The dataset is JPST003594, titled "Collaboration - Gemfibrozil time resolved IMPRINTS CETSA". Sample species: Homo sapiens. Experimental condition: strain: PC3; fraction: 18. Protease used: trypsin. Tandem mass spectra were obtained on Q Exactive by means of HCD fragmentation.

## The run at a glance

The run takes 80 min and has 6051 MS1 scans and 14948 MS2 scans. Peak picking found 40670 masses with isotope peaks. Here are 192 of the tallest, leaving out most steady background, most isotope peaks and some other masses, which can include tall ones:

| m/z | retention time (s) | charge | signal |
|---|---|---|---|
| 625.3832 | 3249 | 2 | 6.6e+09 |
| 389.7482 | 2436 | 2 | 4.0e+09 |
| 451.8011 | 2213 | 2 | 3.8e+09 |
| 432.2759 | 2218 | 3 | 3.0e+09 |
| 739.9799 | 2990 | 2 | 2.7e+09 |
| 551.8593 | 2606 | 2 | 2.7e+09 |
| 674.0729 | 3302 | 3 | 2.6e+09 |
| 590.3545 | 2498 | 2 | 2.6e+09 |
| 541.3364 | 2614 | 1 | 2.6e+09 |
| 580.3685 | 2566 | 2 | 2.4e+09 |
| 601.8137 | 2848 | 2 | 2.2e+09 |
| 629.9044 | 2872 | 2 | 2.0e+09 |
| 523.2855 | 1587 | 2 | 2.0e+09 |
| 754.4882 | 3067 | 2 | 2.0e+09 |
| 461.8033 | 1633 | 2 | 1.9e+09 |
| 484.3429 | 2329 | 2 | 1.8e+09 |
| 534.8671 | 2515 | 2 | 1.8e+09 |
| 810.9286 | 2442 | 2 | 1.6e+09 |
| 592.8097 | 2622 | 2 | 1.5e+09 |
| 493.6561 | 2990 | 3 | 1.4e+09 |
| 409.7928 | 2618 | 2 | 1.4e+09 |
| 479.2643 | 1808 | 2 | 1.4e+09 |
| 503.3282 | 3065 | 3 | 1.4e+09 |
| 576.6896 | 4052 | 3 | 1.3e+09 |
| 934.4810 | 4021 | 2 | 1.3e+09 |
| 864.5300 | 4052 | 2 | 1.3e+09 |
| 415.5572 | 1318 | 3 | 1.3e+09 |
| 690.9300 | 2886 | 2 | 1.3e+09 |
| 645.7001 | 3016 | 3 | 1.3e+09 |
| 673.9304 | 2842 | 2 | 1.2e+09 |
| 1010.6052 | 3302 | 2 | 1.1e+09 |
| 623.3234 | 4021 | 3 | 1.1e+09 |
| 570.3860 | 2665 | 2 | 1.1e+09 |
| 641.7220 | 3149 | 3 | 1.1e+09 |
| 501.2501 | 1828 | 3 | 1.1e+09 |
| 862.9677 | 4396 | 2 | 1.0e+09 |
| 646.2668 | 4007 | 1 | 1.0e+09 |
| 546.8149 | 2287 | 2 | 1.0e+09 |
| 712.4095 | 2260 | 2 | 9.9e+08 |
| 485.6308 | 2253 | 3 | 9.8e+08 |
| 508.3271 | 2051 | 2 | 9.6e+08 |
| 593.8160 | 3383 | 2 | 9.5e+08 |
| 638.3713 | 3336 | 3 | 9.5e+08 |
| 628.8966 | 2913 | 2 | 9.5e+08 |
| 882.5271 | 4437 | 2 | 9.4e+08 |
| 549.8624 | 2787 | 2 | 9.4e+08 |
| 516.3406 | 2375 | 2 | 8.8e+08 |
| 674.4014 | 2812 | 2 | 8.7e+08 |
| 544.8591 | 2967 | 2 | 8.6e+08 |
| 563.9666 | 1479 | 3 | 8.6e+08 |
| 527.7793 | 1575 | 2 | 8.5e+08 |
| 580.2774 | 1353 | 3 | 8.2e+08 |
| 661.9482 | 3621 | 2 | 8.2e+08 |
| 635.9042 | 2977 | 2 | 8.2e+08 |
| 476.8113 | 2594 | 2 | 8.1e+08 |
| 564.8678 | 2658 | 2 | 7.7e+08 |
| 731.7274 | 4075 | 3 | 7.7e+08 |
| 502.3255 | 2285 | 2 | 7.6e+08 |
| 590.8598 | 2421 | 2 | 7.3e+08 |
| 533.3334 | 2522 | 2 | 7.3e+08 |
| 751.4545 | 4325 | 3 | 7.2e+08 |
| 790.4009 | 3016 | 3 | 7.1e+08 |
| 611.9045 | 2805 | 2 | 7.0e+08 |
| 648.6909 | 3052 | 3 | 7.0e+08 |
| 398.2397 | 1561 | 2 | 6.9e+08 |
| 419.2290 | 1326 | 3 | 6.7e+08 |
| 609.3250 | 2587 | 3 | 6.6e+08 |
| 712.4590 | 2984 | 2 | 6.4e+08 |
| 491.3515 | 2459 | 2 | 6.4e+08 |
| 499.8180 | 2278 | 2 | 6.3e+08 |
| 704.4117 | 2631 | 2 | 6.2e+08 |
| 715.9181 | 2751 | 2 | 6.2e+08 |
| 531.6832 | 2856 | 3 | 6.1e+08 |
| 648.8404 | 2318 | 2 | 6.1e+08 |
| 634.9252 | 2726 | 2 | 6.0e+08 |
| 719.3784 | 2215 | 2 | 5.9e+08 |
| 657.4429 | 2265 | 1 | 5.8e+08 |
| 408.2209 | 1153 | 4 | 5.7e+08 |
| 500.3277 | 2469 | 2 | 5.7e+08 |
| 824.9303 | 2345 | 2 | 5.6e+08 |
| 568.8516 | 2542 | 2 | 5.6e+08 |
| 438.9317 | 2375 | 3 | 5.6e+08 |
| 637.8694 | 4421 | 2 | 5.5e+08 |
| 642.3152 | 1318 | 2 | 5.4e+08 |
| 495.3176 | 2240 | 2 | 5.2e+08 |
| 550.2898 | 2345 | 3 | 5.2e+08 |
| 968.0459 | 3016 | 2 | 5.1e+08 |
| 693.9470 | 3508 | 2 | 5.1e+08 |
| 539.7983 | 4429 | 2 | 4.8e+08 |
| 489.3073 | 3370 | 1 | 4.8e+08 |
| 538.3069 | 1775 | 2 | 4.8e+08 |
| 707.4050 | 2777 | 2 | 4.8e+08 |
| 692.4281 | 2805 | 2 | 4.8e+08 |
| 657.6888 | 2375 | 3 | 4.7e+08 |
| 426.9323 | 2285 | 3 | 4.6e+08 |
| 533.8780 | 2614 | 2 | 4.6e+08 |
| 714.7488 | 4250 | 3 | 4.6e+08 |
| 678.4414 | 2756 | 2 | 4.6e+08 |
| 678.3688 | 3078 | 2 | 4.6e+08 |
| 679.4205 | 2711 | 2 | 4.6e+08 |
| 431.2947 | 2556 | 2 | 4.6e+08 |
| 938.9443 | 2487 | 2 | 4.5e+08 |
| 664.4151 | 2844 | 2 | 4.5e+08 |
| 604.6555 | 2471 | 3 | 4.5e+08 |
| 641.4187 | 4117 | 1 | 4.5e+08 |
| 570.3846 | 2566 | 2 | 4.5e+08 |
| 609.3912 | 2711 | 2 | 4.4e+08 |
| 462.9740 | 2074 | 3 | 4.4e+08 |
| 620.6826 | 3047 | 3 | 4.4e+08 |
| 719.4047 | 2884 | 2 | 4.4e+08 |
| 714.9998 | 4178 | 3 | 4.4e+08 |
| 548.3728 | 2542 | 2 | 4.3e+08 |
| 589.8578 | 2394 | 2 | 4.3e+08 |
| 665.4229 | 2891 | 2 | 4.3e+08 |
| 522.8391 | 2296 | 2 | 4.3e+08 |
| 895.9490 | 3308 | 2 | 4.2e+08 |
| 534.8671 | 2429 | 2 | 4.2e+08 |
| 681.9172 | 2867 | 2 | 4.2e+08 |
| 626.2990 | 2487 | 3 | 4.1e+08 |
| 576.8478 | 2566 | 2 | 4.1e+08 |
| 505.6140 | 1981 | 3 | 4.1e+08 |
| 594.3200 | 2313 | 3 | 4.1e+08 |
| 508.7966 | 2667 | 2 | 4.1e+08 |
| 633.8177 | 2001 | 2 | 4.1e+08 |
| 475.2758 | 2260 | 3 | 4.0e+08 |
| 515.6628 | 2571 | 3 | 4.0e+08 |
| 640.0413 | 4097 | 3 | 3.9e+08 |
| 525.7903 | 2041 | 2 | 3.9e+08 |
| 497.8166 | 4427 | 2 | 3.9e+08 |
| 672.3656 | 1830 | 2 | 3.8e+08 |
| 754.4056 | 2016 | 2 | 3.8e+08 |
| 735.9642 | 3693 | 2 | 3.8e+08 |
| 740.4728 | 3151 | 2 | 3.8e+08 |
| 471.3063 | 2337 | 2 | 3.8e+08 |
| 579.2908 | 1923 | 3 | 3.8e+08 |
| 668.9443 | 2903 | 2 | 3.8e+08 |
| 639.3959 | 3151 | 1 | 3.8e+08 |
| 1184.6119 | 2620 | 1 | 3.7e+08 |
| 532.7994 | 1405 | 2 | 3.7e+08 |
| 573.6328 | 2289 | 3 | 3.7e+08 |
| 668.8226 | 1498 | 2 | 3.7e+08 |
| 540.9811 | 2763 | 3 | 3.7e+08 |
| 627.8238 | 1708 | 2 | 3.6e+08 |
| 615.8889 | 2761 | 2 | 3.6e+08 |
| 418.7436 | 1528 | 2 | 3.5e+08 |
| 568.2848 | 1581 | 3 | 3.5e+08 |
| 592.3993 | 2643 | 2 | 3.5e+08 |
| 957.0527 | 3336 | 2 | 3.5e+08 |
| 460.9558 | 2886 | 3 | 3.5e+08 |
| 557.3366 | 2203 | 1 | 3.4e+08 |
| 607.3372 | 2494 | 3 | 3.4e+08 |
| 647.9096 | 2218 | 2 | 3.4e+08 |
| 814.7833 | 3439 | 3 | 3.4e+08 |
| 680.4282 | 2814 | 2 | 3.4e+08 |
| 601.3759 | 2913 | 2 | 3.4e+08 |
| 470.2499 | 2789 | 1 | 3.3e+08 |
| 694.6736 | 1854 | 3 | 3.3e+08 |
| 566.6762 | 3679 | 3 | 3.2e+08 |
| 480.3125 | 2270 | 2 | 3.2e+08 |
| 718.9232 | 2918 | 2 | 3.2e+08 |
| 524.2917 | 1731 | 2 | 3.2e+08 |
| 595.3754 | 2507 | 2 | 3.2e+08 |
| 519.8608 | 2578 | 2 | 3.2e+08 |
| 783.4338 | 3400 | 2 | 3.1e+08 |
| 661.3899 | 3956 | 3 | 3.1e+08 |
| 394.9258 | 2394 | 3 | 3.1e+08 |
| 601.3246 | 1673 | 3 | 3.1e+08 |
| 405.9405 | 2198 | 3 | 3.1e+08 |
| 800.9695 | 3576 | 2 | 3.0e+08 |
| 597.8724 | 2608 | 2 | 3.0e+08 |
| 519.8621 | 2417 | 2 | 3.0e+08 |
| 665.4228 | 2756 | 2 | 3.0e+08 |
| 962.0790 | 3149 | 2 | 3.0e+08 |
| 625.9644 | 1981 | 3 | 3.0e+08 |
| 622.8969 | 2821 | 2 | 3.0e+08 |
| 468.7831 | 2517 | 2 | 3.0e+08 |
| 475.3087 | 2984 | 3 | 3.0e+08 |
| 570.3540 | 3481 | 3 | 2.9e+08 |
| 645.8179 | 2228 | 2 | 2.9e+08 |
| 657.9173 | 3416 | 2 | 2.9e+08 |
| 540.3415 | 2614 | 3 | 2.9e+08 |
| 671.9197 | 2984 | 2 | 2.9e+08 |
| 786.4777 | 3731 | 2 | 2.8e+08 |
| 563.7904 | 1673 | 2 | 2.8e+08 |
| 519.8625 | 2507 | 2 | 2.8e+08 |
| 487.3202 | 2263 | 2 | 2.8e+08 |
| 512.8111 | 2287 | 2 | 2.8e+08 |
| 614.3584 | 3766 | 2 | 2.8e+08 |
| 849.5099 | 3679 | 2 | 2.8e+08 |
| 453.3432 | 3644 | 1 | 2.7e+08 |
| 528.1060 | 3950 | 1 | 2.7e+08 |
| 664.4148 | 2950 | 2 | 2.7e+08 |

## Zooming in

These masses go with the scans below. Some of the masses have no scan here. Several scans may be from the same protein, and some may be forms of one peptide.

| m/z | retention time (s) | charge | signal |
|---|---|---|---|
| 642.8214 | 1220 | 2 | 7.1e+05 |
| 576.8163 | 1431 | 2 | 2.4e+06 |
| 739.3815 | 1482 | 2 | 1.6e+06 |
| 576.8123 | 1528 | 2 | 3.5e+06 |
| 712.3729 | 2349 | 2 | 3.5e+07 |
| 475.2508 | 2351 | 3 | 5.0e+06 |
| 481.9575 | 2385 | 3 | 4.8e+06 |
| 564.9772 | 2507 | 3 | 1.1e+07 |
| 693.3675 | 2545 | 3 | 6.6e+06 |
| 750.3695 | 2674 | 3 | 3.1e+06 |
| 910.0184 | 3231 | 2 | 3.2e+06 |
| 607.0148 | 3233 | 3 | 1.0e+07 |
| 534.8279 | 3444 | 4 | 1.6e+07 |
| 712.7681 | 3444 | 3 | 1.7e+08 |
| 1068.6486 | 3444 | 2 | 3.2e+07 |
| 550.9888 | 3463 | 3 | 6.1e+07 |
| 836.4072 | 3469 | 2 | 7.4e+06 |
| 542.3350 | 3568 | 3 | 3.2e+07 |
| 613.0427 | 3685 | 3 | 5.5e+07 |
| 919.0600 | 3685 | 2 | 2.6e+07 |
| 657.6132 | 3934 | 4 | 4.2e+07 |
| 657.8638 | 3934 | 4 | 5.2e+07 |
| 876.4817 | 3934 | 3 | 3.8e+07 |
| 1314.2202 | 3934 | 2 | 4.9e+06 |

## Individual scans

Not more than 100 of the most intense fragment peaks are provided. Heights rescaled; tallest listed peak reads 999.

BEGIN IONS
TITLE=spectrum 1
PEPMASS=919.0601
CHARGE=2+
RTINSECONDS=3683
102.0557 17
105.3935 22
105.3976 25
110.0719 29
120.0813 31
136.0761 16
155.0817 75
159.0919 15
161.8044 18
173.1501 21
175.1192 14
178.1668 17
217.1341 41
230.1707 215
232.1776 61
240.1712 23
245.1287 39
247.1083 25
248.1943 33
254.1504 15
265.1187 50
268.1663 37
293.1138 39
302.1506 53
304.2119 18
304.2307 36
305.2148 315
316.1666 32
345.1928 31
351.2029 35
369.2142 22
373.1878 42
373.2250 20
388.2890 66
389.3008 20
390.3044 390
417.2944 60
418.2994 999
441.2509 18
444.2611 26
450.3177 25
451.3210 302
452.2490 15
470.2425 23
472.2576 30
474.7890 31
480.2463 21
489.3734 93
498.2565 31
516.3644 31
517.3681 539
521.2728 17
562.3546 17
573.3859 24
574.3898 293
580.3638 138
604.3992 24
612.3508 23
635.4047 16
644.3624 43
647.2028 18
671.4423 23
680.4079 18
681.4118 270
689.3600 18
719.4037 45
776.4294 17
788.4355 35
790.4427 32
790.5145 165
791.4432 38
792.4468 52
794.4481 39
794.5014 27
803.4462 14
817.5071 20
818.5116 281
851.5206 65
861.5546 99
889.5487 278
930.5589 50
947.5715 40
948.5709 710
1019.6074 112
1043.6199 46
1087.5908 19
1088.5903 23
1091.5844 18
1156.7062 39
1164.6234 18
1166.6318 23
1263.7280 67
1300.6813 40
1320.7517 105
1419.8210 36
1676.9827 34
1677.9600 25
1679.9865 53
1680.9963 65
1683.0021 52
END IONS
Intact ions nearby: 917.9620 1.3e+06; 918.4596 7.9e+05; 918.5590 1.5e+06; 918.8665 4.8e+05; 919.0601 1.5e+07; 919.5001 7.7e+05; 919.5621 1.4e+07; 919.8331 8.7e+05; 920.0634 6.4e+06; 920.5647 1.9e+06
Putative IDs:
1. (tmtpro)-LVGPFAPGITEK(tmtpro)	99%
Protein: Perilipin-3 (PLIN3, O60664)
Peak labels:
b1+: 418.30
y6+: 948.57
b2+: 517.37
a1+: 390.30
intact tag: 305.21
y1+: 451.32
b3+: 574.39
b5+: 818.51
b6+: 889.55
y3+: 681.41
a5+: 790.51
y2+: 580.36
y7+: 1019.61
y10+: 1320.75
a6+: 861.55
a2+: 489.37
GP internal: 155.08
y9+: 1263.73
y5+: 851.52
GPF internal: 302.15
y6-H2O+: 930.56
b8+: 1043.62
GPFA internal: 373.19
PF-CO internal: 217.13
b9+: 1156.71
PF internal: 245.13
PGI internal: 268.17
y11+: 1419.82
PFA internal: 316.17
y6++: 474.79
PGITE internal: 498.26
imm F: 120.08
y4+: 794.50
PFAPG internal: 470.24
b4+: 671.44
PGIT internal: 369.21
y2-H2O+: 562.35
imm E: 102.06
VGP internal: 254.15

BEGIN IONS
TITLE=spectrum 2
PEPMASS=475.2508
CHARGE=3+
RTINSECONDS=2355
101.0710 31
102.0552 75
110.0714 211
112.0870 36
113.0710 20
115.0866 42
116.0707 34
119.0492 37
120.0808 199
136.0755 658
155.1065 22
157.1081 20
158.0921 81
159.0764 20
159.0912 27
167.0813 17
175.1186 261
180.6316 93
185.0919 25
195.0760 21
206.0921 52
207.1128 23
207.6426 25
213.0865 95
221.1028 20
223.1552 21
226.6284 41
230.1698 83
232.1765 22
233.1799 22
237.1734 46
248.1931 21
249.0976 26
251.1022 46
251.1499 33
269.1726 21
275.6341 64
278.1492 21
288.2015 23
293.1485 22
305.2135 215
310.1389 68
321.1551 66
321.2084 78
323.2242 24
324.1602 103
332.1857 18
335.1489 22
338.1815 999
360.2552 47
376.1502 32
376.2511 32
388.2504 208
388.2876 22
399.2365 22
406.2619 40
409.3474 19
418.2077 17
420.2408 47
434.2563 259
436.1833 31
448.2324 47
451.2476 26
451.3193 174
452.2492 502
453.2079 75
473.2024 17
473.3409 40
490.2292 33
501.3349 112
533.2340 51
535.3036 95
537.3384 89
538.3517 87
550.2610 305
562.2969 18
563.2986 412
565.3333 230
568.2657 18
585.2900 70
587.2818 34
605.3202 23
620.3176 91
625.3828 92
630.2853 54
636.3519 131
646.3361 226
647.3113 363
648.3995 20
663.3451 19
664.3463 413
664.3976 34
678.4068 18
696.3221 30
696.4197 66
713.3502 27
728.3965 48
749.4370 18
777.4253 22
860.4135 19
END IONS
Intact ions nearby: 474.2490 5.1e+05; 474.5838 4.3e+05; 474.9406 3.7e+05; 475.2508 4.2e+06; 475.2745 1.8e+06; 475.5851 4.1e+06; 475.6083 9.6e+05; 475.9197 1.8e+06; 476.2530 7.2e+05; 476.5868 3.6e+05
Putative IDs:
1. (tmtpro)-EETIPPDYR	99%
Protein: Calpastatin (CAST, P20810)
Peak labels:
y2+: 338.18
imm Y: 136.08
b3+: 664.35
b2+: 563.30
y5+: 647.31
y4+: 550.26
y1+: 175.12
b1+: 434.26
b3-H2O+: 646.34
intact tag: 305.21
a3+: 636.35
y5++: 324.16
PD internal: 213.09
a2+: 535.30
y1-NH3+: 158.09
imm E: 102.06
y3+: 453.21
PPD internal: 310.14
y2-NH3+: 321.16
y4++: 275.63
y5-NH3+: 630.29
y4-NH3+: 533.23
a1+: 406.26
imm R-NH3: 112.09
PDY internal: 376.15
y3-NH3+: 436.18
PD-CO internal: 185.09
b4+: 777.43
y1-H2O+: 157.11
a4+: 749.44
PPDY internal: 473.20

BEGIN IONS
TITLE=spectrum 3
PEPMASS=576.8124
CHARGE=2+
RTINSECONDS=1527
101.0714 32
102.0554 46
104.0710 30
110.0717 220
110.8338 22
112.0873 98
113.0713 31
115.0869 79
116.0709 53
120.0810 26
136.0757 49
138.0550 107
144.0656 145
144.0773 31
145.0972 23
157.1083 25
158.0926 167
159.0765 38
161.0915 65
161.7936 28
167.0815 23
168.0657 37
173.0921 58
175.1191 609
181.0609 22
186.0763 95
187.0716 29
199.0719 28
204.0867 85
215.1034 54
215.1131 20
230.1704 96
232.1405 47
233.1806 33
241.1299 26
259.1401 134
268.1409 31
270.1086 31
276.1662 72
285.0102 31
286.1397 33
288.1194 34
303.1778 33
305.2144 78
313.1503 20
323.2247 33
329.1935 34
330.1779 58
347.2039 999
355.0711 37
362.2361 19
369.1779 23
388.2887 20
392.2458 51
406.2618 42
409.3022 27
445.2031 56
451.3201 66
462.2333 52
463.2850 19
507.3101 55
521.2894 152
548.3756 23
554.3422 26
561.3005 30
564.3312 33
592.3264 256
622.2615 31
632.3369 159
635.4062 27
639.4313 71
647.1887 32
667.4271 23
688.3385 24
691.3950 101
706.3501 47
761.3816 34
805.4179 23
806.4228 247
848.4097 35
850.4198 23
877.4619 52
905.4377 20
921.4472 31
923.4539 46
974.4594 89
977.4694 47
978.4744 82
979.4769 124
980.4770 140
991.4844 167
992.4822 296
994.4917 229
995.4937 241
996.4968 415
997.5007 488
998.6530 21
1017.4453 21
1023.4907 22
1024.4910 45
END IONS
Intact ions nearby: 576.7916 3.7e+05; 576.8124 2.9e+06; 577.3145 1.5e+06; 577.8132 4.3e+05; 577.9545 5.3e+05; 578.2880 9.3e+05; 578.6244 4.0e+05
Putative IDs:
1. (tmtpro)-SEAVDATR	99%
Protein: Perilipin-3 (PLIN3, O60664)
Peak labels:
y3+: 347.20
y1+: 175.12
b3+: 592.33
b5+: 806.42
y1-NH3+: 158.09
y6+: 632.34
b2+: 521.29
y2-NH3+: 259.14
b4+: 691.40
imm R-NH3: 112.09
intact tag: 305.21
y2+: 276.17
y3-NH3+: 330.18
y4-NH3+: 445.20
b6+: 877.46
y4+: 462.23
b1+: 392.25
imm E: 102.06
y7+: 761.38
DAT internal: 288.12
y3-H2O+: 329.19
a3+: 564.33
AVD internal: 286.14
DAT-H2O internal: 270.11
y5+: 561.30
y1-H2O+: 157.11

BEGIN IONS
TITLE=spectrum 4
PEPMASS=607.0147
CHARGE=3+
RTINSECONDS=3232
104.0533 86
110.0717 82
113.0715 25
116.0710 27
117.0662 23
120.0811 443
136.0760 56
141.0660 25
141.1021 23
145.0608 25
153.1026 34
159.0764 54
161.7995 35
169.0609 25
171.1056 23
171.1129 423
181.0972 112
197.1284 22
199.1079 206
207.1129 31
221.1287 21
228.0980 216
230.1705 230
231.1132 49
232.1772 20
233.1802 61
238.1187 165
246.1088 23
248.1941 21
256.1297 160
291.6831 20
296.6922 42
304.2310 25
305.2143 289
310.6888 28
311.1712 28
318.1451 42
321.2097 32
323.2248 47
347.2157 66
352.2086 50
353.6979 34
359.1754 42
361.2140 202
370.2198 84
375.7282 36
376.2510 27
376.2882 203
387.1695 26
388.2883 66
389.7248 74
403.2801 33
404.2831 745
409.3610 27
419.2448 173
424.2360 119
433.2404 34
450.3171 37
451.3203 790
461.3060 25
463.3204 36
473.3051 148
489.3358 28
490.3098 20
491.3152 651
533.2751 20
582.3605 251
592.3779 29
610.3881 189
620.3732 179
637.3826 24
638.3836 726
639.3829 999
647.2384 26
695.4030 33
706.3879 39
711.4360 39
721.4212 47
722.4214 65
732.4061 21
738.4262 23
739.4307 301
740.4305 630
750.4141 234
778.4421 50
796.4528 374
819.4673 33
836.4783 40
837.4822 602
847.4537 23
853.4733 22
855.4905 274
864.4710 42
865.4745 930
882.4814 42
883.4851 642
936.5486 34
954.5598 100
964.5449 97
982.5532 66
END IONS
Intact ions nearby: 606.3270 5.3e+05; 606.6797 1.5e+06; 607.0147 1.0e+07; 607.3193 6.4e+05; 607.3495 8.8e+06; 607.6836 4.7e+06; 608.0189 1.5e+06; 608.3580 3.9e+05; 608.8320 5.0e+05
Putative IDs:
1. (tmtpro)-VSFTGSVPTGMK(tmtpro)	99%
Protein: 4-trimethylaminobutyraldehyde dehydrogenase (ALDH9A1, P49189)
Peak labels:
y3+: 639.38
b6-H2O+: 865.47
y1+: 451.32
b1+: 404.28
b3+: 638.38
b2+: 491.32
b6+: 883.49
y4+: 740.43
y5+: 837.48
imm F: 120.08
PT-CO internal: 171.11
b5+: 796.45
b4+: 739.43
intact tag: 305.21
a6+: 855.49
y2+: 582.36
TGS-H2O internal: 228.10
PT internal: 199.11
a1+: 376.29
a3+: 610.39
b3-H2O+: 620.37
y5++: 419.24
PTG-H2O internal: 238.12
PTG internal: 256.13
b2-H2O+: 473.31
PT-H2O internal: 181.10
a7+: 954.56
b7-H2O+: 964.54
imm M: 104.05
b7+: 982.55
y4-H2O+: 722.42
TG internal: 159.08
b5-H2O+: 778.44
b4-H2O+: 721.42
a4+: 711.44
a2+: 463.32
y6+: 936.55
y5-H2O+: 819.47
PTGM internal: 387.17
GS internal: 145.06
TG-H2O internal: 141.07
TGS internal: 246.11
GS-CO internal: 117.07
VP internal: 197.13
y2++: 291.68

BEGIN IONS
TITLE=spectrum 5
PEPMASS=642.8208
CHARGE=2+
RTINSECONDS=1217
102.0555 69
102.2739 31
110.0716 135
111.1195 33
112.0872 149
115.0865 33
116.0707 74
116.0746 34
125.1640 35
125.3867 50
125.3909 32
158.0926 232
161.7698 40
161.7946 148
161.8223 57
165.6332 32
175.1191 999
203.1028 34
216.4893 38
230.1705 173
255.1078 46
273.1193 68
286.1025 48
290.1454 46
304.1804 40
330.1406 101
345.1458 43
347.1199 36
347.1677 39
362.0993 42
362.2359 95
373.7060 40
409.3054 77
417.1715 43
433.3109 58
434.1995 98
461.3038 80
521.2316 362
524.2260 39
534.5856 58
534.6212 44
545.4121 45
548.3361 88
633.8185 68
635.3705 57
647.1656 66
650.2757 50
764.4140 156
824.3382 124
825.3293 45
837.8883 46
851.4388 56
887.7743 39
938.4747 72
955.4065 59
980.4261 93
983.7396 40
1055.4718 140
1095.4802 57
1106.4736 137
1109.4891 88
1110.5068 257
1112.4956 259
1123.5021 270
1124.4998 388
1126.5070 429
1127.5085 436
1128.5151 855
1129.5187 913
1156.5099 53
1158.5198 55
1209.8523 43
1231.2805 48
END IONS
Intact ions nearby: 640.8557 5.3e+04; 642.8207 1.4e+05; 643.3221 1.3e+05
Putative IDs:
1. (tmtpro)-GVSSESSGDR	99%
Protein: Splicing factor 3B subunit 2 (SF3B2, Q13435)
Peak labels:
y1+: 175.12
y5+: 521.23
y1-NH3+: 158.09
b5+: 764.41
imm R-NH3: 112.09
y8+: 824.34
y3-NH3+: 330.14
y4+: 434.20
b1+: 362.24
b3+: 548.34
b2+: 461.30
b7+: 938.47
imm E: 102.06
y2-NH3+: 273.12
precursor-H2O++: 633.82
a2+: 433.31
b4+: 635.37
b6+: 851.44
y6+: 650.28
y2+: 290.15
y4-NH3+: 417.17
y3+: 347.17
SSGD internal: 347.12

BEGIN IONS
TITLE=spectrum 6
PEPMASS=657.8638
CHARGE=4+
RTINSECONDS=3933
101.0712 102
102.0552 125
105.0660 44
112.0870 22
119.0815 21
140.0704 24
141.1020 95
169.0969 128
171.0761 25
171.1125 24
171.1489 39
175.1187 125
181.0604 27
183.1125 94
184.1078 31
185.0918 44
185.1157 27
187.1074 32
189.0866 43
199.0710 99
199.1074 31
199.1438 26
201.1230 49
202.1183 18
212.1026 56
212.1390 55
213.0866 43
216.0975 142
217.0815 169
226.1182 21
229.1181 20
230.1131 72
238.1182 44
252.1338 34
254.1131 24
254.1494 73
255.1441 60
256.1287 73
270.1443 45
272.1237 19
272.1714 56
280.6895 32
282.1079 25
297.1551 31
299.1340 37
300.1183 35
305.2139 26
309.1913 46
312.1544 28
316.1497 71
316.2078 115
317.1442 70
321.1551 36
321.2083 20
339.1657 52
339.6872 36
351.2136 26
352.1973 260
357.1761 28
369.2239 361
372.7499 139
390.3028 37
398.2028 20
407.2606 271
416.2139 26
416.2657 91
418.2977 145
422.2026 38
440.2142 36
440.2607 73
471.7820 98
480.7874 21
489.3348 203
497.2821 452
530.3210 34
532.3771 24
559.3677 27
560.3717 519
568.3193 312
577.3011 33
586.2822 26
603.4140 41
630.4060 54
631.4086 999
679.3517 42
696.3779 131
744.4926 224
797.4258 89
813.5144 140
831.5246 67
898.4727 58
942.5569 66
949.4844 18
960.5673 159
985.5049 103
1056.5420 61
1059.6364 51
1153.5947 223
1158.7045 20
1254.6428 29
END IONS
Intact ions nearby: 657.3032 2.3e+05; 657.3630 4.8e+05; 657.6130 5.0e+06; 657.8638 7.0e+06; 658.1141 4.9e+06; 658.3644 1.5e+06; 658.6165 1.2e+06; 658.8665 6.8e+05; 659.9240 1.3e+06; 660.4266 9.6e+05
Putative IDs:
1. (tmtpro)-LAAAISEVVSQTPASTTQAGAPPR via the M+1 peak	99%
Protein: Calpastatin (CAST, P20810)
Peak labels:
b4+: 631.41
b3+: 560.37
y5+: 497.28
y3+: 369.22
y6+: 568.32
y3-NH3+: 352.20
b5+: 744.49
y12+: 1153.59
b2+: 489.33
SE internal: 217.08
b7+: 960.57
b1+: 418.30
SQ internal: 216.10
b6-H2O+: 813.51
y7+: 696.38
PA internal: 169.10
imm E: 102.06
y1+: 175.12
y10+: 985.50
imm Q: 101.07
SE-H2O internal: 199.07
PA-CO internal: 141.10
IS-H2O internal: 183.11
y8+: 797.43
y4+: 440.26
PAS internal: 256.13
QT internal: 230.11
SEV internal: 316.15
SQT internal: 317.14
b6+: 831.52
b7-H2O+: 942.56
y11+: 1056.54
y2-NH3+: 255.14
y9+: 898.47
y2+: 272.17
QT-H2O internal: 212.10
b8+: 1059.64
IS internal: 201.12
TPA internal: 270.14
PAS-H2O internal: 238.12
ST internal: 189.09
y7-NH3+: 679.35
a4+: 603.41
VV-CO internal: 171.15
a1+: 390.30
SQT-H2O internal: 299.13
TPA-H2O internal: 252.13
y12++: 577.30
VS internal: 187.11
AGAP internal: 297.16
TP internal: 199.11
y13+: 1254.64
TPAS internal: 357.18
y3++: 185.12
PASTTQ internal: 586.28
VV internal: 199.14
y3-H2O+: 351.21
intact tag: 305.21
VSQT internal: 416.21
ST-H2O internal: 171.08
a3+: 532.38
TP-CO internal: 171.11
imm R-NH3: 112.09
GAP internal: 226.12
b9+: 1158.70
QTPA internal: 398.20
EV internal: 229.12
QT-CO internal: 202.12

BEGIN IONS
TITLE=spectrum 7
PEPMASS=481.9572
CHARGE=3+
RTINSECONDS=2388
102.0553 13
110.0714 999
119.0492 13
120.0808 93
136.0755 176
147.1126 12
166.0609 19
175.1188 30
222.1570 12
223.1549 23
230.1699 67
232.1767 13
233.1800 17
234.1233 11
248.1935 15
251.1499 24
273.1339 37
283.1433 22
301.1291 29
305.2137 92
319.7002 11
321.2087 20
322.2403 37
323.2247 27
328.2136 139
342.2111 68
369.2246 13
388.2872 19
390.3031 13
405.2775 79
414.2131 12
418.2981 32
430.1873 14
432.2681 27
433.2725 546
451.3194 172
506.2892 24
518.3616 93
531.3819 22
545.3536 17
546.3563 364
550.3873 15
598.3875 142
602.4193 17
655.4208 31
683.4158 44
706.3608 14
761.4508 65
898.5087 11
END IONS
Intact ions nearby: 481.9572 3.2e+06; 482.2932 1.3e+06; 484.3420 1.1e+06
Putative IDs:
1. (tmtpro)-AGLHYFK(tmtpro)	98%
Protein: Protein FAM135A (FAM135A, Q9P2D6)
Peak labels:
imm H: 110.07
b2+: 433.27
b3+: 546.36
imm Y: 136.08
y1+: 451.32
y2+: 598.39
imm F: 120.08
a3+: 518.36
intact tag: 305.21
a2+: 405.28
b4++: 342.21
y3+: 761.45
b4+: 683.42
HY-CO internal: 273.13
a4+: 655.42
HY internal: 301.13
LH internal: 251.15
LH-CO internal: 223.15
LHY internal: 414.21
y4+: 898.51

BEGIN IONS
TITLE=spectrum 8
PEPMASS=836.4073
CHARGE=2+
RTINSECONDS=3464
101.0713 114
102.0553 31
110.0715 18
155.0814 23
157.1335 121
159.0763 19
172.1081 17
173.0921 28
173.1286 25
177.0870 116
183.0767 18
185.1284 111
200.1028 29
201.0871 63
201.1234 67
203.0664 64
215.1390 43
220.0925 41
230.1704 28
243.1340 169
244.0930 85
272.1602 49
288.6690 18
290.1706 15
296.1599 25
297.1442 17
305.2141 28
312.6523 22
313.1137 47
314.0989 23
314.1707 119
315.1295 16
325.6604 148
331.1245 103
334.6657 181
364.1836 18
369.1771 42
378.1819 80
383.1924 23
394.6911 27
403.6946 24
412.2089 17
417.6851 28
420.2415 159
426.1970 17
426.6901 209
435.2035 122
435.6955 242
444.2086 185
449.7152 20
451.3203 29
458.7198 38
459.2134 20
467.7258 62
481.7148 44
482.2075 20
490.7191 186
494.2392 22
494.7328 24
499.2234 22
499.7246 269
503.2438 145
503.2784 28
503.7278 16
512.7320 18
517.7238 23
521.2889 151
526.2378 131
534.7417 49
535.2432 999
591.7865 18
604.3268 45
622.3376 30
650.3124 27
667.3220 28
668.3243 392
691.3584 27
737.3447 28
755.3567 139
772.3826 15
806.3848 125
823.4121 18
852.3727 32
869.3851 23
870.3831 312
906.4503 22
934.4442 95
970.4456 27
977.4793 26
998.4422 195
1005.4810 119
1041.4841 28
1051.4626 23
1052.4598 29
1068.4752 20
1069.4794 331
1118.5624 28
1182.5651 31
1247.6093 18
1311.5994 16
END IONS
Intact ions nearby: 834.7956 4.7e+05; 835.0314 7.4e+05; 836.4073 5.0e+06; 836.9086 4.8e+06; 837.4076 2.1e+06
Putative IDs:
1. (tmtpro)-DTM(ox)SDQALEALSA	99%
Protein: Calpastatin (CAST, P20810)
Peak labels:
b3+: 668.32
b7+: 1069.48
b5+: 870.38
b6+: 998.44
b1+: 420.24
b2+: 521.29
b4+: 755.36
b5-CH4SO+: 806.38
b7-CH4SO+: 1005.48
ALE internal: 314.17
y2+: 177.09
imm Q: 101.07
SDQ internal: 331.12
b6-CH4SO+: 934.44
y3-H2O+: 272.16
SDQ-H2O internal: 313.11
b3-CH4SO+: 604.33
b5-H2O+: 852.37
imm E: 102.06
b8+: 1182.57
b7-NH3+: 1052.46
a7+: 1041.48
b8-CH4SO+: 1118.56
b2-H2O+: 503.28
intact tag: 305.21
b4-H2O+: 737.34
a6+: 970.45
b3-H2O+: 650.31
b4-CH4SO+: 691.36
ALE-H2O internal: 296.16
b7-H2O+: 1051.46
y2-H2O+: 159.08
b9-CH4SO+: 1247.61
b9+: 1311.60
DQA internal: 315.13
y3+: 290.17

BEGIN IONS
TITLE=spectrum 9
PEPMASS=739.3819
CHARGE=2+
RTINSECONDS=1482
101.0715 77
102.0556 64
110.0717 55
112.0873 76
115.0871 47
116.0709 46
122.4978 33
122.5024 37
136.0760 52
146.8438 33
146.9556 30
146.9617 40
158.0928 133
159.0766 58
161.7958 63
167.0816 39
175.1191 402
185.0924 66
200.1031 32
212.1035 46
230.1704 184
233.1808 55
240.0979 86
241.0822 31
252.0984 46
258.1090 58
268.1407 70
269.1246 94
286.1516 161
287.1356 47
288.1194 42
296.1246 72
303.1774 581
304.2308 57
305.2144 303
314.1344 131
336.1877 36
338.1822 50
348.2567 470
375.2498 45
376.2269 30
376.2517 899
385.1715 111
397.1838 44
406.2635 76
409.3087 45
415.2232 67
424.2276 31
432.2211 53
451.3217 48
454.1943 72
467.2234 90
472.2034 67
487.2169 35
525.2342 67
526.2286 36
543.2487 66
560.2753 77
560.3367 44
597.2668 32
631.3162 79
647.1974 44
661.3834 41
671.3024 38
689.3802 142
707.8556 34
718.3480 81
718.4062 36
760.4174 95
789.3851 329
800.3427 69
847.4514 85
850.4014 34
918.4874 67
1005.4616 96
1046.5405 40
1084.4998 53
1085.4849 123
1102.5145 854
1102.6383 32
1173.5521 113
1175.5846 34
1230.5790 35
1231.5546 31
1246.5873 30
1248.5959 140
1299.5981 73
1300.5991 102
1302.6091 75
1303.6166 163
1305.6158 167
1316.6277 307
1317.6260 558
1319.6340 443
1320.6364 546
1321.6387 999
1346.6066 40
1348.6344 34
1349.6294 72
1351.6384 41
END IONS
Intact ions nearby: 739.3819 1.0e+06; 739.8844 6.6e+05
Putative IDs:
1. (tmtpro)-APSEASAQEQR	99%
Protein: rRNA methyltransferase 3, mitochondrial (MRM3, Q9HC36)
Peak labels:
b1+: 376.25
y10+: 1102.51
y2+: 303.18
a1+: 348.26
y1+: 175.12
y7+: 789.39
intact tag: 305.21
y2-NH3+: 286.15
b4+: 689.38
y1-NH3+: 158.09
PSE internal: 314.13
y10-NH3+: 1085.48
PSEA internal: 385.17
y9+: 1005.46
b5+: 760.42
SAQ-H2O internal: 269.12
QE-H2O internal: 240.10
b6+: 847.45
y6+: 718.35
y5+: 631.32
imm Q: 101.07
y4+: 560.28
imm R-NH3: 112.09
PSE-H2O internal: 296.12
b7+: 918.49
PSEAS internal: 472.20
PS internal: 185.09
y4-NH3+: 543.25
imm E: 102.06
QE internal: 258.11
AS internal: 159.08
y3+: 432.22
y10-H2O+: 1084.50
SAQ internal: 287.14
b3+: 560.34
SEA internal: 288.12
a4+: 661.38
b8+: 1046.54
PS-H2O internal: 167.08
b9+: 1175.58
AQ internal: 200.10

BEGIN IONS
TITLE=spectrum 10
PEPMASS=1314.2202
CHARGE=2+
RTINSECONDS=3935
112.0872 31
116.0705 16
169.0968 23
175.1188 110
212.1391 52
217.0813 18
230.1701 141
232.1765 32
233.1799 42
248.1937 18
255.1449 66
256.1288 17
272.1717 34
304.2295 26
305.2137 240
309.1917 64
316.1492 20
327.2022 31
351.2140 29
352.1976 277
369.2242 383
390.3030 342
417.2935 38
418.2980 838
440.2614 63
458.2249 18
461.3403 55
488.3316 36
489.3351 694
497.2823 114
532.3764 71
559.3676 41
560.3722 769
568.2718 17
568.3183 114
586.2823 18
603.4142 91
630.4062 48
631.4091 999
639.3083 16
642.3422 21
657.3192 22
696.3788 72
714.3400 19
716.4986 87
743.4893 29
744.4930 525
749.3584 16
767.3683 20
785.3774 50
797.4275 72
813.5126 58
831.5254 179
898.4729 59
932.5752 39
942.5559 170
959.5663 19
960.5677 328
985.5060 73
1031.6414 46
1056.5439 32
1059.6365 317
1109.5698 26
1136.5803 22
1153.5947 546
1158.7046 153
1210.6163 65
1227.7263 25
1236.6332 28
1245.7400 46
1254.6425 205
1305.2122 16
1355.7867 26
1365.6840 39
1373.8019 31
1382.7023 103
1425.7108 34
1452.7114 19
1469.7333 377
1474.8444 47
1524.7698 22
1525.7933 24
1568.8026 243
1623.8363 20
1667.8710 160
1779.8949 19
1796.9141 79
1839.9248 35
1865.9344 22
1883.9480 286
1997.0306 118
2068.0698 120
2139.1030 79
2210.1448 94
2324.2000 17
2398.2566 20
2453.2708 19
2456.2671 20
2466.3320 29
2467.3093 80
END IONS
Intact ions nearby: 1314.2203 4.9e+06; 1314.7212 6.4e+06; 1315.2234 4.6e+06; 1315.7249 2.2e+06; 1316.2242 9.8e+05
Putative IDs:
1. (tmtpro)-LAAAISEVVSQTPASTTQAGAPPR	99%
Protein: Calpastatin (CAST, P20810)
Peak labels:
b4+: 631.41
b1+: 418.30
b3+: 560.37
b2+: 489.34
y12+: 1153.59
b5+: 744.49
y3+: 369.22
y15+: 1469.73
a1+: 390.30
b7+: 960.57
b8+: 1059.64
y19+: 1883.95
y3-NH3+: 352.20
y16+: 1568.80
intact tag: 305.21
y13+: 1254.64
b6+: 831.53
b7-H2O+: 942.56
y17+: 1667.87
b9+: 1158.70
y21+: 2068.07
y20+: 1997.03
y5+: 497.28
y6+: 568.32
y1+: 175.12
y14+: 1382.70
y23+: 2210.14
a4+: 603.41
a5+: 716.50
y18+: 1796.91
y22+: 2139.10
y10+: 985.51
y8+: 797.43
y7+: 696.38
a3+: 532.38
y2-NH3+: 255.14
y4+: 440.26
y9+: 898.47
b6-H2O+: 813.51
a2+: 461.34
b12+: 1474.84
a8+: 1031.64
b10+: 1245.74
a7+: 932.58
y14-NH3+: 1365.68
y2+: 272.17
y11+: 1056.54
imm R-NH3: 112.09
b11+: 1373.80
AAAI internal: 327.20
y3-H2O+: 351.21
y13-H2O+: 1236.63
b11-H2O+: 1355.79
b10-H2O+: 1227.73
PA internal: 169.10
y19-H2O+: 1865.93
SEV internal: 316.15
y15-NH3+: 1452.71
y18-NH3+: 1779.89
PASTT internal: 458.22
SE internal: 217.08
PASTTQ internal: 586.28
PAS internal: 256.13
precursor-H2O++: 1305.21

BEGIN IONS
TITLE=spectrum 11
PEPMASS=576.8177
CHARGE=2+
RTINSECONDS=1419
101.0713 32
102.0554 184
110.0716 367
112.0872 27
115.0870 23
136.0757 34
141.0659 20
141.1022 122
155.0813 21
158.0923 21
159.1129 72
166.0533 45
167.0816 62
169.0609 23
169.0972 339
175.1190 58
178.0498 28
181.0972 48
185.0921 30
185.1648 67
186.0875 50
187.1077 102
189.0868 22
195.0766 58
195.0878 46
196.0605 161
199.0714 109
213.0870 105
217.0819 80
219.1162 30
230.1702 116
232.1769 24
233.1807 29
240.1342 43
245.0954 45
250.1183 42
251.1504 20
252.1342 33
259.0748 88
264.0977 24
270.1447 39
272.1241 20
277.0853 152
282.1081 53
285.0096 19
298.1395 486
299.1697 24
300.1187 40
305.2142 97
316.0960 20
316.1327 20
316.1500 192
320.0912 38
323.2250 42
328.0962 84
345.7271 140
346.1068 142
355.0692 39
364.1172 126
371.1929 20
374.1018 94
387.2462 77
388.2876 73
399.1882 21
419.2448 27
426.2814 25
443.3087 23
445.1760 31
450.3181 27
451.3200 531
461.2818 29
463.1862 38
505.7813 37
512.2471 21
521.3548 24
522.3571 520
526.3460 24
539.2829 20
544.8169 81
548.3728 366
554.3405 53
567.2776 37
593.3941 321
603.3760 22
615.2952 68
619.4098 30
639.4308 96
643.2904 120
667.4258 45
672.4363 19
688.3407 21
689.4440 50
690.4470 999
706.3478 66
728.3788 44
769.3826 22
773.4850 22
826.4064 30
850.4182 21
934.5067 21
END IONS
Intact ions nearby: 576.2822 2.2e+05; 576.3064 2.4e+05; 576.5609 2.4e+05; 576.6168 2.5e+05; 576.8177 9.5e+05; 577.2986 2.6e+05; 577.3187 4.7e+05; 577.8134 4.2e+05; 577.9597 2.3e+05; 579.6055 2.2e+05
Putative IDs:
1. VSEM(ox)PAAK(tmtpro)	99%
Protein: General transcription factor IIF subunit 1 (GTF2F1, P35269)
Peak labels:
y4+: 690.45
y1+: 451.32
y2+: 522.36
b3-H2O+: 298.14
b2-H2O+: 169.10
y3+: 593.39
b3+: 316.15
imm E: 102.06
EM(ox) internal: 277.09
SEM(ox)-H2O internal: 346.11
y4++: 345.73
SEM(ox) internal: 364.12
SE-H2O internal: 199.07
b2+: 187.11
intact tag: 305.21
EM(ox)-H2O internal: 259.07
precursor-CH4SO++: 544.82
SE internal: 217.08
y5-CH4SO++: 387.25
a2+: 159.11
M(ox)P internal: 245.10
PAA internal: 240.13
b4+: 463.19
b6-CH4SO+: 567.28
b4-H2O+: 445.18
y5++: 419.24
y5-CH4SO+: 773.49
SE-CO internal: 189.09
b4-CH4SO+: 399.19
M(ox)PA internal: 316.13
y4-H2O+: 672.44

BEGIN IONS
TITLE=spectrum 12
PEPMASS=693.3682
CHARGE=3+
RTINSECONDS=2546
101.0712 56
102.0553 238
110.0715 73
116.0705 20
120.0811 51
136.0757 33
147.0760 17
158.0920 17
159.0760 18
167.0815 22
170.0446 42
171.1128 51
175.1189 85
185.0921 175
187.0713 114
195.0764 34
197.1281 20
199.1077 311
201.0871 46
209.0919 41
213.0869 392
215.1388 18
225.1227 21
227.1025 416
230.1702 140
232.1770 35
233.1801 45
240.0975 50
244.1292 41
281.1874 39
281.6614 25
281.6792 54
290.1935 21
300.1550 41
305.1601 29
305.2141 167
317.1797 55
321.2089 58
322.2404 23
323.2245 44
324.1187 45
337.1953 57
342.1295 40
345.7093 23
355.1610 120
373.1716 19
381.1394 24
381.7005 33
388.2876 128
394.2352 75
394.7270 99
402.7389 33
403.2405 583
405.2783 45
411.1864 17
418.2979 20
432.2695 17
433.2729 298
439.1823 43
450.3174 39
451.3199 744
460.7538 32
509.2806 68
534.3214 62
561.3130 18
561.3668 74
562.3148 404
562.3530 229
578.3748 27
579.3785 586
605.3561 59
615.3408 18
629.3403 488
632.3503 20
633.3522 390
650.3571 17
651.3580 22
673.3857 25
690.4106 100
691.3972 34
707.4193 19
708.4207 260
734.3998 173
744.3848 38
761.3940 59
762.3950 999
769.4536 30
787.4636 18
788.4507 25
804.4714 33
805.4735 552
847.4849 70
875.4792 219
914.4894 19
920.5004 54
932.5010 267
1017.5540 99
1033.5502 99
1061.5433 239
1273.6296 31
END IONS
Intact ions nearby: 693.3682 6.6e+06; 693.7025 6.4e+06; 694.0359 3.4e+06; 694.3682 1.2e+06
Putative IDs:
1. (tmtpro)-QEAELGEPDPEQK(tmtpro)	99%
Protein: Myosin phosphatase Rho-interacting protein (MPRIP, Q6WCQ1)
Peak labels:
b4+: 762.40
y1+: 451.32
y2+: 579.38
y4++: 403.24
y4+: 805.47
EP internal: 227.10
b2+: 562.31
PD internal: 213.09
b3+: 633.35
EP-CO internal: 199.11
b1+: 433.27
b6+: 932.50
y3+: 708.42
b7+: 1061.54
imm E: 102.06
y2-NH3+: 562.35
b5+: 875.48
PD-CO internal: 185.09
a4+: 734.40
intact tag: 305.21
PEQ internal: 355.16
GE internal: 187.07
y3-H2O+: 690.41
y6+: 1017.55
y4-NH3++: 394.73
a7+: 1033.55
y4-H2O++: 394.24
y2-H2O+: 561.37
a5+: 847.48
y6++: 509.28
a2+: 534.32
a3+: 605.36
imm Q: 101.07
y5+: 920.50
y2-NH3++: 281.68
LG internal: 171.11
EA internal: 201.09
EPD-H2O internal: 324.12
a1+: 405.28
EPDP internal: 439.18
EP-H2O internal: 209.09
ELG internal: 300.16
EPD internal: 342.13
b4-H2O+: 744.38
y3-NH3+: 691.40
y5++: 460.75
b9+: 1273.63
y4-NH3+: 788.45
y3-H2O++: 345.71
y2++: 290.19
b6-H2O+: 914.49
b3-H2O+: 615.34
GE-CO internal: 159.08
y4-H2O+: 787.46

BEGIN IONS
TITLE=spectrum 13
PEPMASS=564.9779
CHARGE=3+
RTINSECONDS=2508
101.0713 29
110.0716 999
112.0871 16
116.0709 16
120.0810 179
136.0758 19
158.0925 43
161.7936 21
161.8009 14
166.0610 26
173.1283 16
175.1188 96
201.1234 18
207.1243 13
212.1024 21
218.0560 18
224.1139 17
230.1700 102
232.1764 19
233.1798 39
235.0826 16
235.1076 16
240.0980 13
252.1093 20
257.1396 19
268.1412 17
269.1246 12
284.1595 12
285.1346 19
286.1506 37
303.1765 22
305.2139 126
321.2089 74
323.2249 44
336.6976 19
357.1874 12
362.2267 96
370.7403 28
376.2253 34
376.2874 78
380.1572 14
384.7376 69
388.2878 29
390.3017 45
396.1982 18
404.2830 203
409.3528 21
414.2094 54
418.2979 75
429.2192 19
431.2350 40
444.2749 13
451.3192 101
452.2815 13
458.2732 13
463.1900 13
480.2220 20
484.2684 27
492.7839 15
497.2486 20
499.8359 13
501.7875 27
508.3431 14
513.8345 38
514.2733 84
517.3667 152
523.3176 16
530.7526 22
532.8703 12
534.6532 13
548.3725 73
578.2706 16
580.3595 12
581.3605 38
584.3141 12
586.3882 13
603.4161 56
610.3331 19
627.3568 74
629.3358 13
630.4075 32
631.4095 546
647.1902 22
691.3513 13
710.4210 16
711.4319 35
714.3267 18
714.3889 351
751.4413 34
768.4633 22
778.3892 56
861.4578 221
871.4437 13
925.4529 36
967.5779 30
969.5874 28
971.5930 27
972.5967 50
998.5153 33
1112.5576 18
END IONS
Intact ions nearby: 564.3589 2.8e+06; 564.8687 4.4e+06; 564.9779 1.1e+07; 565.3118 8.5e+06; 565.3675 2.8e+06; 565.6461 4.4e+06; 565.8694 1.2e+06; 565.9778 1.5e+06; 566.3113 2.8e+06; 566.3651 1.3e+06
Putative IDs:
1. (tmtpro)-VLNHFSIM(ox)QQR	99%
Protein: General transcription factor IIF subunit 1 (GTF2F1, P35269)
Peak labels:
imm H: 110.07
b3+: 631.41
y6-CH4SO+: 714.39
y7-CH4SO+: 861.46
b1+: 404.28
imm F: 120.08
b2+: 517.37
intact tag: 305.21
y1+: 175.12
y4-CH4SO+: 514.27
a1+: 376.29
y5-CH4SO+: 627.36
b4++: 384.74
y6+: 778.39
a3+: 603.42
y3-NH3+: 414.21
y1-NH3+: 158.09
y3+: 431.24
y2-NH3+: 286.15
y7+: 925.45
b4-NH3+: 751.44
b4-NH3++: 376.23
y8-CH4SO+: 998.52
imm Q: 101.07
b6++: 501.79
y2+: 303.18
b4+: 768.46
NH internal: 252.11
HF internal: 285.13
HF-CO internal: 257.14
y9-CH4SO+: 1112.56
SI internal: 201.12
NH-CO internal: 224.11
y4+: 578.27
imm R-NH3: 112.09
SI-CO internal: 173.13
FS internal: 235.11
b6-H2O++: 492.78
b5++: 458.27
y5+: 691.35

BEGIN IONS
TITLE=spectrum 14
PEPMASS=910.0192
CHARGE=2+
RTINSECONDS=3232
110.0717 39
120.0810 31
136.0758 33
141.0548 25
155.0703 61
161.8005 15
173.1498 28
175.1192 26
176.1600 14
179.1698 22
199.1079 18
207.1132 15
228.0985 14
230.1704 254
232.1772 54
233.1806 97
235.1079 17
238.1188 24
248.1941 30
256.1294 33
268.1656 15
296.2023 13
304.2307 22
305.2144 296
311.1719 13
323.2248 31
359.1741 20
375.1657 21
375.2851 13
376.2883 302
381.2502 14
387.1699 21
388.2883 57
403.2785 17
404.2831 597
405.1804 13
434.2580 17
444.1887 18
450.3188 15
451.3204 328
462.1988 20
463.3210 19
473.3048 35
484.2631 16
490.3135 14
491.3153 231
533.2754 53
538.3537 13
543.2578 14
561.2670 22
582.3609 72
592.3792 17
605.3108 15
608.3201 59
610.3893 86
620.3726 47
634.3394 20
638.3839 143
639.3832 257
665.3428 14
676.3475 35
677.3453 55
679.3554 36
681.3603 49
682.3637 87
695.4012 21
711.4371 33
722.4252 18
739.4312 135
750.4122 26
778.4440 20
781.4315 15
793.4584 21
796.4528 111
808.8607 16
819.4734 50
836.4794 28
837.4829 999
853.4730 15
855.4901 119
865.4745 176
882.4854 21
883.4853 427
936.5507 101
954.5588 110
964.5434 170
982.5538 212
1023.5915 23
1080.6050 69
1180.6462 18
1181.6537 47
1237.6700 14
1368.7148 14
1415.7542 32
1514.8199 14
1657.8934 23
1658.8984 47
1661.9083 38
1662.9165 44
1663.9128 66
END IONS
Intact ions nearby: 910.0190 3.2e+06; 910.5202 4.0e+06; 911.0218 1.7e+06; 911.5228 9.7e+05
The same neutral mass as scan 4, at another charge and at about the same time. The peaks in common include that scan's b5+, b6+, b7+, y1+, y2+, y3+, y5+ and y6+.
Putative IDs:
1. (tmtpro)-VSFTGSVPTGMK(tmtpro)	99%
Protein: 4-trimethylaminobutyraldehyde dehydrogenase (ALDH9A1, P49189)
Peak labels:
y5+: 837.48
b1+: 404.28
b6+: 883.49
y1+: 451.32
a1+: 376.29
intact tag: 305.21
y3+: 639.38
b2+: 491.32
b7+: 982.55
b6-H2O+: 865.47
b7-H2O+: 964.54
b3+: 638.38
b4+: 739.43
a6+: 855.49
b5+: 796.45
a7+: 954.56
y6+: 936.55
a3+: 610.39
y2+: 582.36
y8+: 1080.61
y5-H2O+: 819.47
y9+: 1181.65
b3-H2O+: 620.37
b2-H2O+: 473.30
a4+: 711.44
PTG internal: 256.13
y11+: 1415.75
imm F: 120.08
PTG-H2O internal: 238.12
y7+: 1023.59
PTGM internal: 387.17
b5-H2O+: 778.44
a2+: 463.32
b9+: 1180.65
y4-H2O+: 722.43
PT internal: 199.11
SF internal: 235.11
SF-CO internal: 207.11
b10+: 1237.67
b11+: 1368.71

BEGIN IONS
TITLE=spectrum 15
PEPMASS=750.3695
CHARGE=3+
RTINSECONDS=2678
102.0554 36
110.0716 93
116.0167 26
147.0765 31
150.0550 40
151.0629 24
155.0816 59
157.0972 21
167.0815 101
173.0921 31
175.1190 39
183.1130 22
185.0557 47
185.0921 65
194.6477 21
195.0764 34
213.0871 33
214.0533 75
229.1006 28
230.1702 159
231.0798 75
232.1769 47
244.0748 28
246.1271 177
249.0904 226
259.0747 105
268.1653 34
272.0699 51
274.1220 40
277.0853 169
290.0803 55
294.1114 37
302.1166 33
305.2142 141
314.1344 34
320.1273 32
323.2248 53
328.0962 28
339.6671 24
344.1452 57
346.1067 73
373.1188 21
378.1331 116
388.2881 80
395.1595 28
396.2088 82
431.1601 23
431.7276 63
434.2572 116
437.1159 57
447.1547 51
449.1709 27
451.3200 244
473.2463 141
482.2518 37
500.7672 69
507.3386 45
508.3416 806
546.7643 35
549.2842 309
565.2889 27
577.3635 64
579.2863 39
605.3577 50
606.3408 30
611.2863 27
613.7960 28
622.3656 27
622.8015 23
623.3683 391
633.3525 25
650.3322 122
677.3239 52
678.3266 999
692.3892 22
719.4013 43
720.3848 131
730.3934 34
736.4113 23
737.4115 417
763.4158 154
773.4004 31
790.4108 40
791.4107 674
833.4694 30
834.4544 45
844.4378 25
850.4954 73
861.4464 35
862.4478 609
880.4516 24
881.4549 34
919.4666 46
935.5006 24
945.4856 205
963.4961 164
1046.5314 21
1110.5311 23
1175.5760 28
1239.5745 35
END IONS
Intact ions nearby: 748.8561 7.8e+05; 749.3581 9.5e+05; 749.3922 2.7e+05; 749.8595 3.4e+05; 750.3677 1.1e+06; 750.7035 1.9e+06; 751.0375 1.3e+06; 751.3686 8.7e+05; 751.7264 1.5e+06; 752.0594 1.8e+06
Putative IDs:
1. (tmtpro)-EDEIATM(ox)EC(cam)INN(deam)GK(tmtpro)	99%
Protein: 4-trimethylaminobutyraldehyde dehydrogenase (ALDH9A1, P49189)
Peak labels:
b3+: 678.33
y2+: 508.34
b4+: 791.41
b5+: 862.45
y4+: 737.41
y3+: 623.37
b2+: 549.28
y1+: 451.32
TM(ox) internal: 249.09
b6-H2O+: 945.49
C(cam)I-CO internal: 246.13
M(ox)E internal: 277.09
b6+: 963.50
a4+: 763.42
intact tag: 305.21
y4-NH3+: 720.38
a3+: 650.33
TM(ox)E internal: 378.13
b1+: 434.26
M(ox)E-H2O internal: 259.07
TM(ox)-H2O internal: 231.08
y5+: 850.50
AT-H2O internal: 155.08
M(ox)EC(cam) internal: 437.12
EC(cam) internal: 290.08
EC(cam)-H2O internal: 272.07
y3-H2O+: 605.36
a5+: 834.45
y4-H2O+: 719.40
C(cam)I internal: 274.12
imm E: 102.06
b8+: 1239.57
ATM(ox)-H2O internal: 302.12
ATM(ox) internal: 320.13
AT internal: 173.09
b4-H2O+: 773.40
y3-NH3+: 606.34
y5-NH3+: 833.47
b8-CH4SO+: 1175.58
ATM(ox)E internal: 449.17
b5-H2O+: 844.44
a6+: 935.50
b7+: 1110.53
b7-CH4SO+: 1046.53

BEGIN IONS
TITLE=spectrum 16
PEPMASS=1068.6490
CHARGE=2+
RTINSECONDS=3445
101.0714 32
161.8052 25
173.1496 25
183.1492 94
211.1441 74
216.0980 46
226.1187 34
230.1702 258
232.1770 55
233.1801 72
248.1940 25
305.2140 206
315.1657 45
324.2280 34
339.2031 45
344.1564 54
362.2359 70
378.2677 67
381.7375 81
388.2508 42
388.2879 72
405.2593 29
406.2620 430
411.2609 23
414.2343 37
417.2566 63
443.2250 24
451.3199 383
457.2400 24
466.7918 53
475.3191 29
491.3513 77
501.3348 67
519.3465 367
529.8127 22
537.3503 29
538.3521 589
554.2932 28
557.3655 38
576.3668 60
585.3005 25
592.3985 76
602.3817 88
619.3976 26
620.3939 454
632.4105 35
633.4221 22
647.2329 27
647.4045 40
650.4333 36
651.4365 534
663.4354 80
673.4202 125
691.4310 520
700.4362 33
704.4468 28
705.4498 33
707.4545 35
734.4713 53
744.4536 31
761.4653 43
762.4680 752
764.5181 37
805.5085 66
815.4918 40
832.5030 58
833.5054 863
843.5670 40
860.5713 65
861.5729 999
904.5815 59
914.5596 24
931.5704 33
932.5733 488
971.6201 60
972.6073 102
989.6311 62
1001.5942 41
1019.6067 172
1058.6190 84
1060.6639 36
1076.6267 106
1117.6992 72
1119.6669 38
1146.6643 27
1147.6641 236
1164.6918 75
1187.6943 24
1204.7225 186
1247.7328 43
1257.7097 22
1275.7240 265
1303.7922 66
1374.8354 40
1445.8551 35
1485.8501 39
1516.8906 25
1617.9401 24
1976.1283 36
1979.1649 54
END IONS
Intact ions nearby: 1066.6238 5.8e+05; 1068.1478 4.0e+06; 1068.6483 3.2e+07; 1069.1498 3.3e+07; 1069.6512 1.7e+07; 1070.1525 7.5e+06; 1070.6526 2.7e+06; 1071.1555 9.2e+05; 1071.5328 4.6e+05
Putative IDs:
1. (tmtpro)-TLTAAAVSGAQPILSK(tmtpro)	99%
Protein: Perilipin-3 (PLIN3, O60664)
Peak labels:
y5+: 861.57
b6+: 833.51
b5+: 762.47
y2+: 538.35
y3+: 651.44
b4+: 691.43
b7+: 932.57
b3+: 620.39
b1+: 406.26
y1+: 451.32
b2+: 519.35
b11+: 1275.72
b10+: 1147.66
intact tag: 305.21
y9+: 1204.72
b8+: 1019.61
b4-H2O+: 673.42
b9+: 1076.63
y6-NH3+: 972.61
PI-CO internal: 183.15
b3-H2O+: 602.38
b9-H2O+: 1058.62
a4+: 663.44
a2+: 491.35
a3+: 592.40
PI internal: 211.14
y8+: 1117.70
a1+: 378.27
b2-H2O+: 501.33
y10+: 1303.79
a6+: 805.51
y6+: 989.63
y6-H2O+: 971.62
a7+: 904.58
SGAQ internal: 344.16
a5+: 734.47
SGA internal: 216.10
TAAA internal: 315.17
QPI internal: 339.20
a11+: 1247.73
b8-H2O+: 1001.59
y5-H2O+: 843.57
y11+: 1374.84
b6-H2O+: 815.49
b13+: 1485.85
a10+: 1119.67
y4+: 764.52
y7+: 1060.66
y12+: 1445.86
PIL internal: 324.23
QP internal: 226.12
imm Q: 101.07
b5-H2O+: 744.45
y13+: 1516.89
y9-NH3+: 1187.69
y14+: 1617.94
b7-H2O+: 914.56
PILS internal: 411.26
b11-H2O+: 1257.71
y3-H2O+: 633.42

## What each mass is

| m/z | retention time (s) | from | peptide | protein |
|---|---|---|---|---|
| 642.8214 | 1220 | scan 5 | (tmtpro)-GVSSESSGDR | SF3B2 |
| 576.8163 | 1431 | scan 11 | VSEM(ox)PAAK(tmtpro) | GTF2F1 |
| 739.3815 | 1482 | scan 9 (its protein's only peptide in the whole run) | (tmtpro)-APSEASAQEQR | MRM3 (rests on one peptide) |
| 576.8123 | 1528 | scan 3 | (tmtpro)-SEAVDATR | PLIN3 |
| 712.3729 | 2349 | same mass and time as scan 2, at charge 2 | (tmtpro)-EETIPPDYR | CAST |
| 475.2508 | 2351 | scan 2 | (tmtpro)-EETIPPDYR | CAST |
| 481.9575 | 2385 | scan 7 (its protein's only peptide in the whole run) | (tmtpro)-AGLHYFK(tmtpro) | FAM135A (rests on one peptide) |
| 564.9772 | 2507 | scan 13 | (tmtpro)-VLNHFSIM(ox)QQR | GTF2F1 |
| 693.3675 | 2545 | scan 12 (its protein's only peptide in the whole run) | (tmtpro)-QEAELGEPDPEQK(tmtpro) | MPRIP (rests on one peptide) |
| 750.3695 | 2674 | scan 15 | (tmtpro)-EDEIATM(ox)EC(cam)INN(deam)GK(tmtpro) | ALDH9A1 |
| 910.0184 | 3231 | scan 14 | (tmtpro)-VSFTGSVPTGMK(tmtpro) | ALDH9A1 |
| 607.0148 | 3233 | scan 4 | (tmtpro)-VSFTGSVPTGMK(tmtpro) | ALDH9A1 |
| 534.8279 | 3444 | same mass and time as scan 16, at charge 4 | (tmtpro)-TLTAAAVSGAQPILSK(tmtpro) | PLIN3 |
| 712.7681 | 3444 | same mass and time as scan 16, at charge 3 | (tmtpro)-TLTAAAVSGAQPILSK(tmtpro) | PLIN3 |
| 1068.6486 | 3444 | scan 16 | (tmtpro)-TLTAAAVSGAQPILSK(tmtpro) | PLIN3 |
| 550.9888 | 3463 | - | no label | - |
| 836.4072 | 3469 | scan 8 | (tmtpro)-DTM(ox)SDQALEALSA | CAST |
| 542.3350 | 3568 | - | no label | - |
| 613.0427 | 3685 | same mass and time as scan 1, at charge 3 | (tmtpro)-LVGPFAPGITEK(tmtpro) | PLIN3 |
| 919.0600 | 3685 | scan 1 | (tmtpro)-LVGPFAPGITEK(tmtpro) | PLIN3 |
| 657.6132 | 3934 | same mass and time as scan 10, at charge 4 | (tmtpro)-LAAAISEVVSQTPASTTQAGAPPR | CAST |
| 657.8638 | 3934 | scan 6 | (tmtpro)-LAAAISEVVSQTPASTTQAGAPPR via the M+1 peak | CAST |
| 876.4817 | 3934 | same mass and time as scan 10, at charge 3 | (tmtpro)-LAAAISEVVSQTPASTTQAGAPPR | CAST |
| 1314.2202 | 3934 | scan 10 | (tmtpro)-LAAAISEVVSQTPASTTQAGAPPR | CAST |

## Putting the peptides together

- Scans 1, 3 and 16: 3 peptides of Perilipin-3 (PLIN3, O60664). These scans cover residues 69-84, 148-155 and 417-428 of its 434 residues.
- Scans 2, 6, 8 and 10: 3 peptides of Calpastatin (CAST, P20810). These scans cover residues 284-296, 474-482 and 535-558 of its 708 residues.
- Scans 4, 14 and 15: 2 peptides of 4-trimethylaminobutyraldehyde dehydrogenase (ALDH9A1, P49189). These scans cover residues 88-101 and 228-239 of its 494 residues.
- Scans 11 and 13: 2 peptides of General transcription factor IIF subunit 1 (GTF2F1, P35269). These scans cover residues 170-180 and 414-421 of its 517 residues.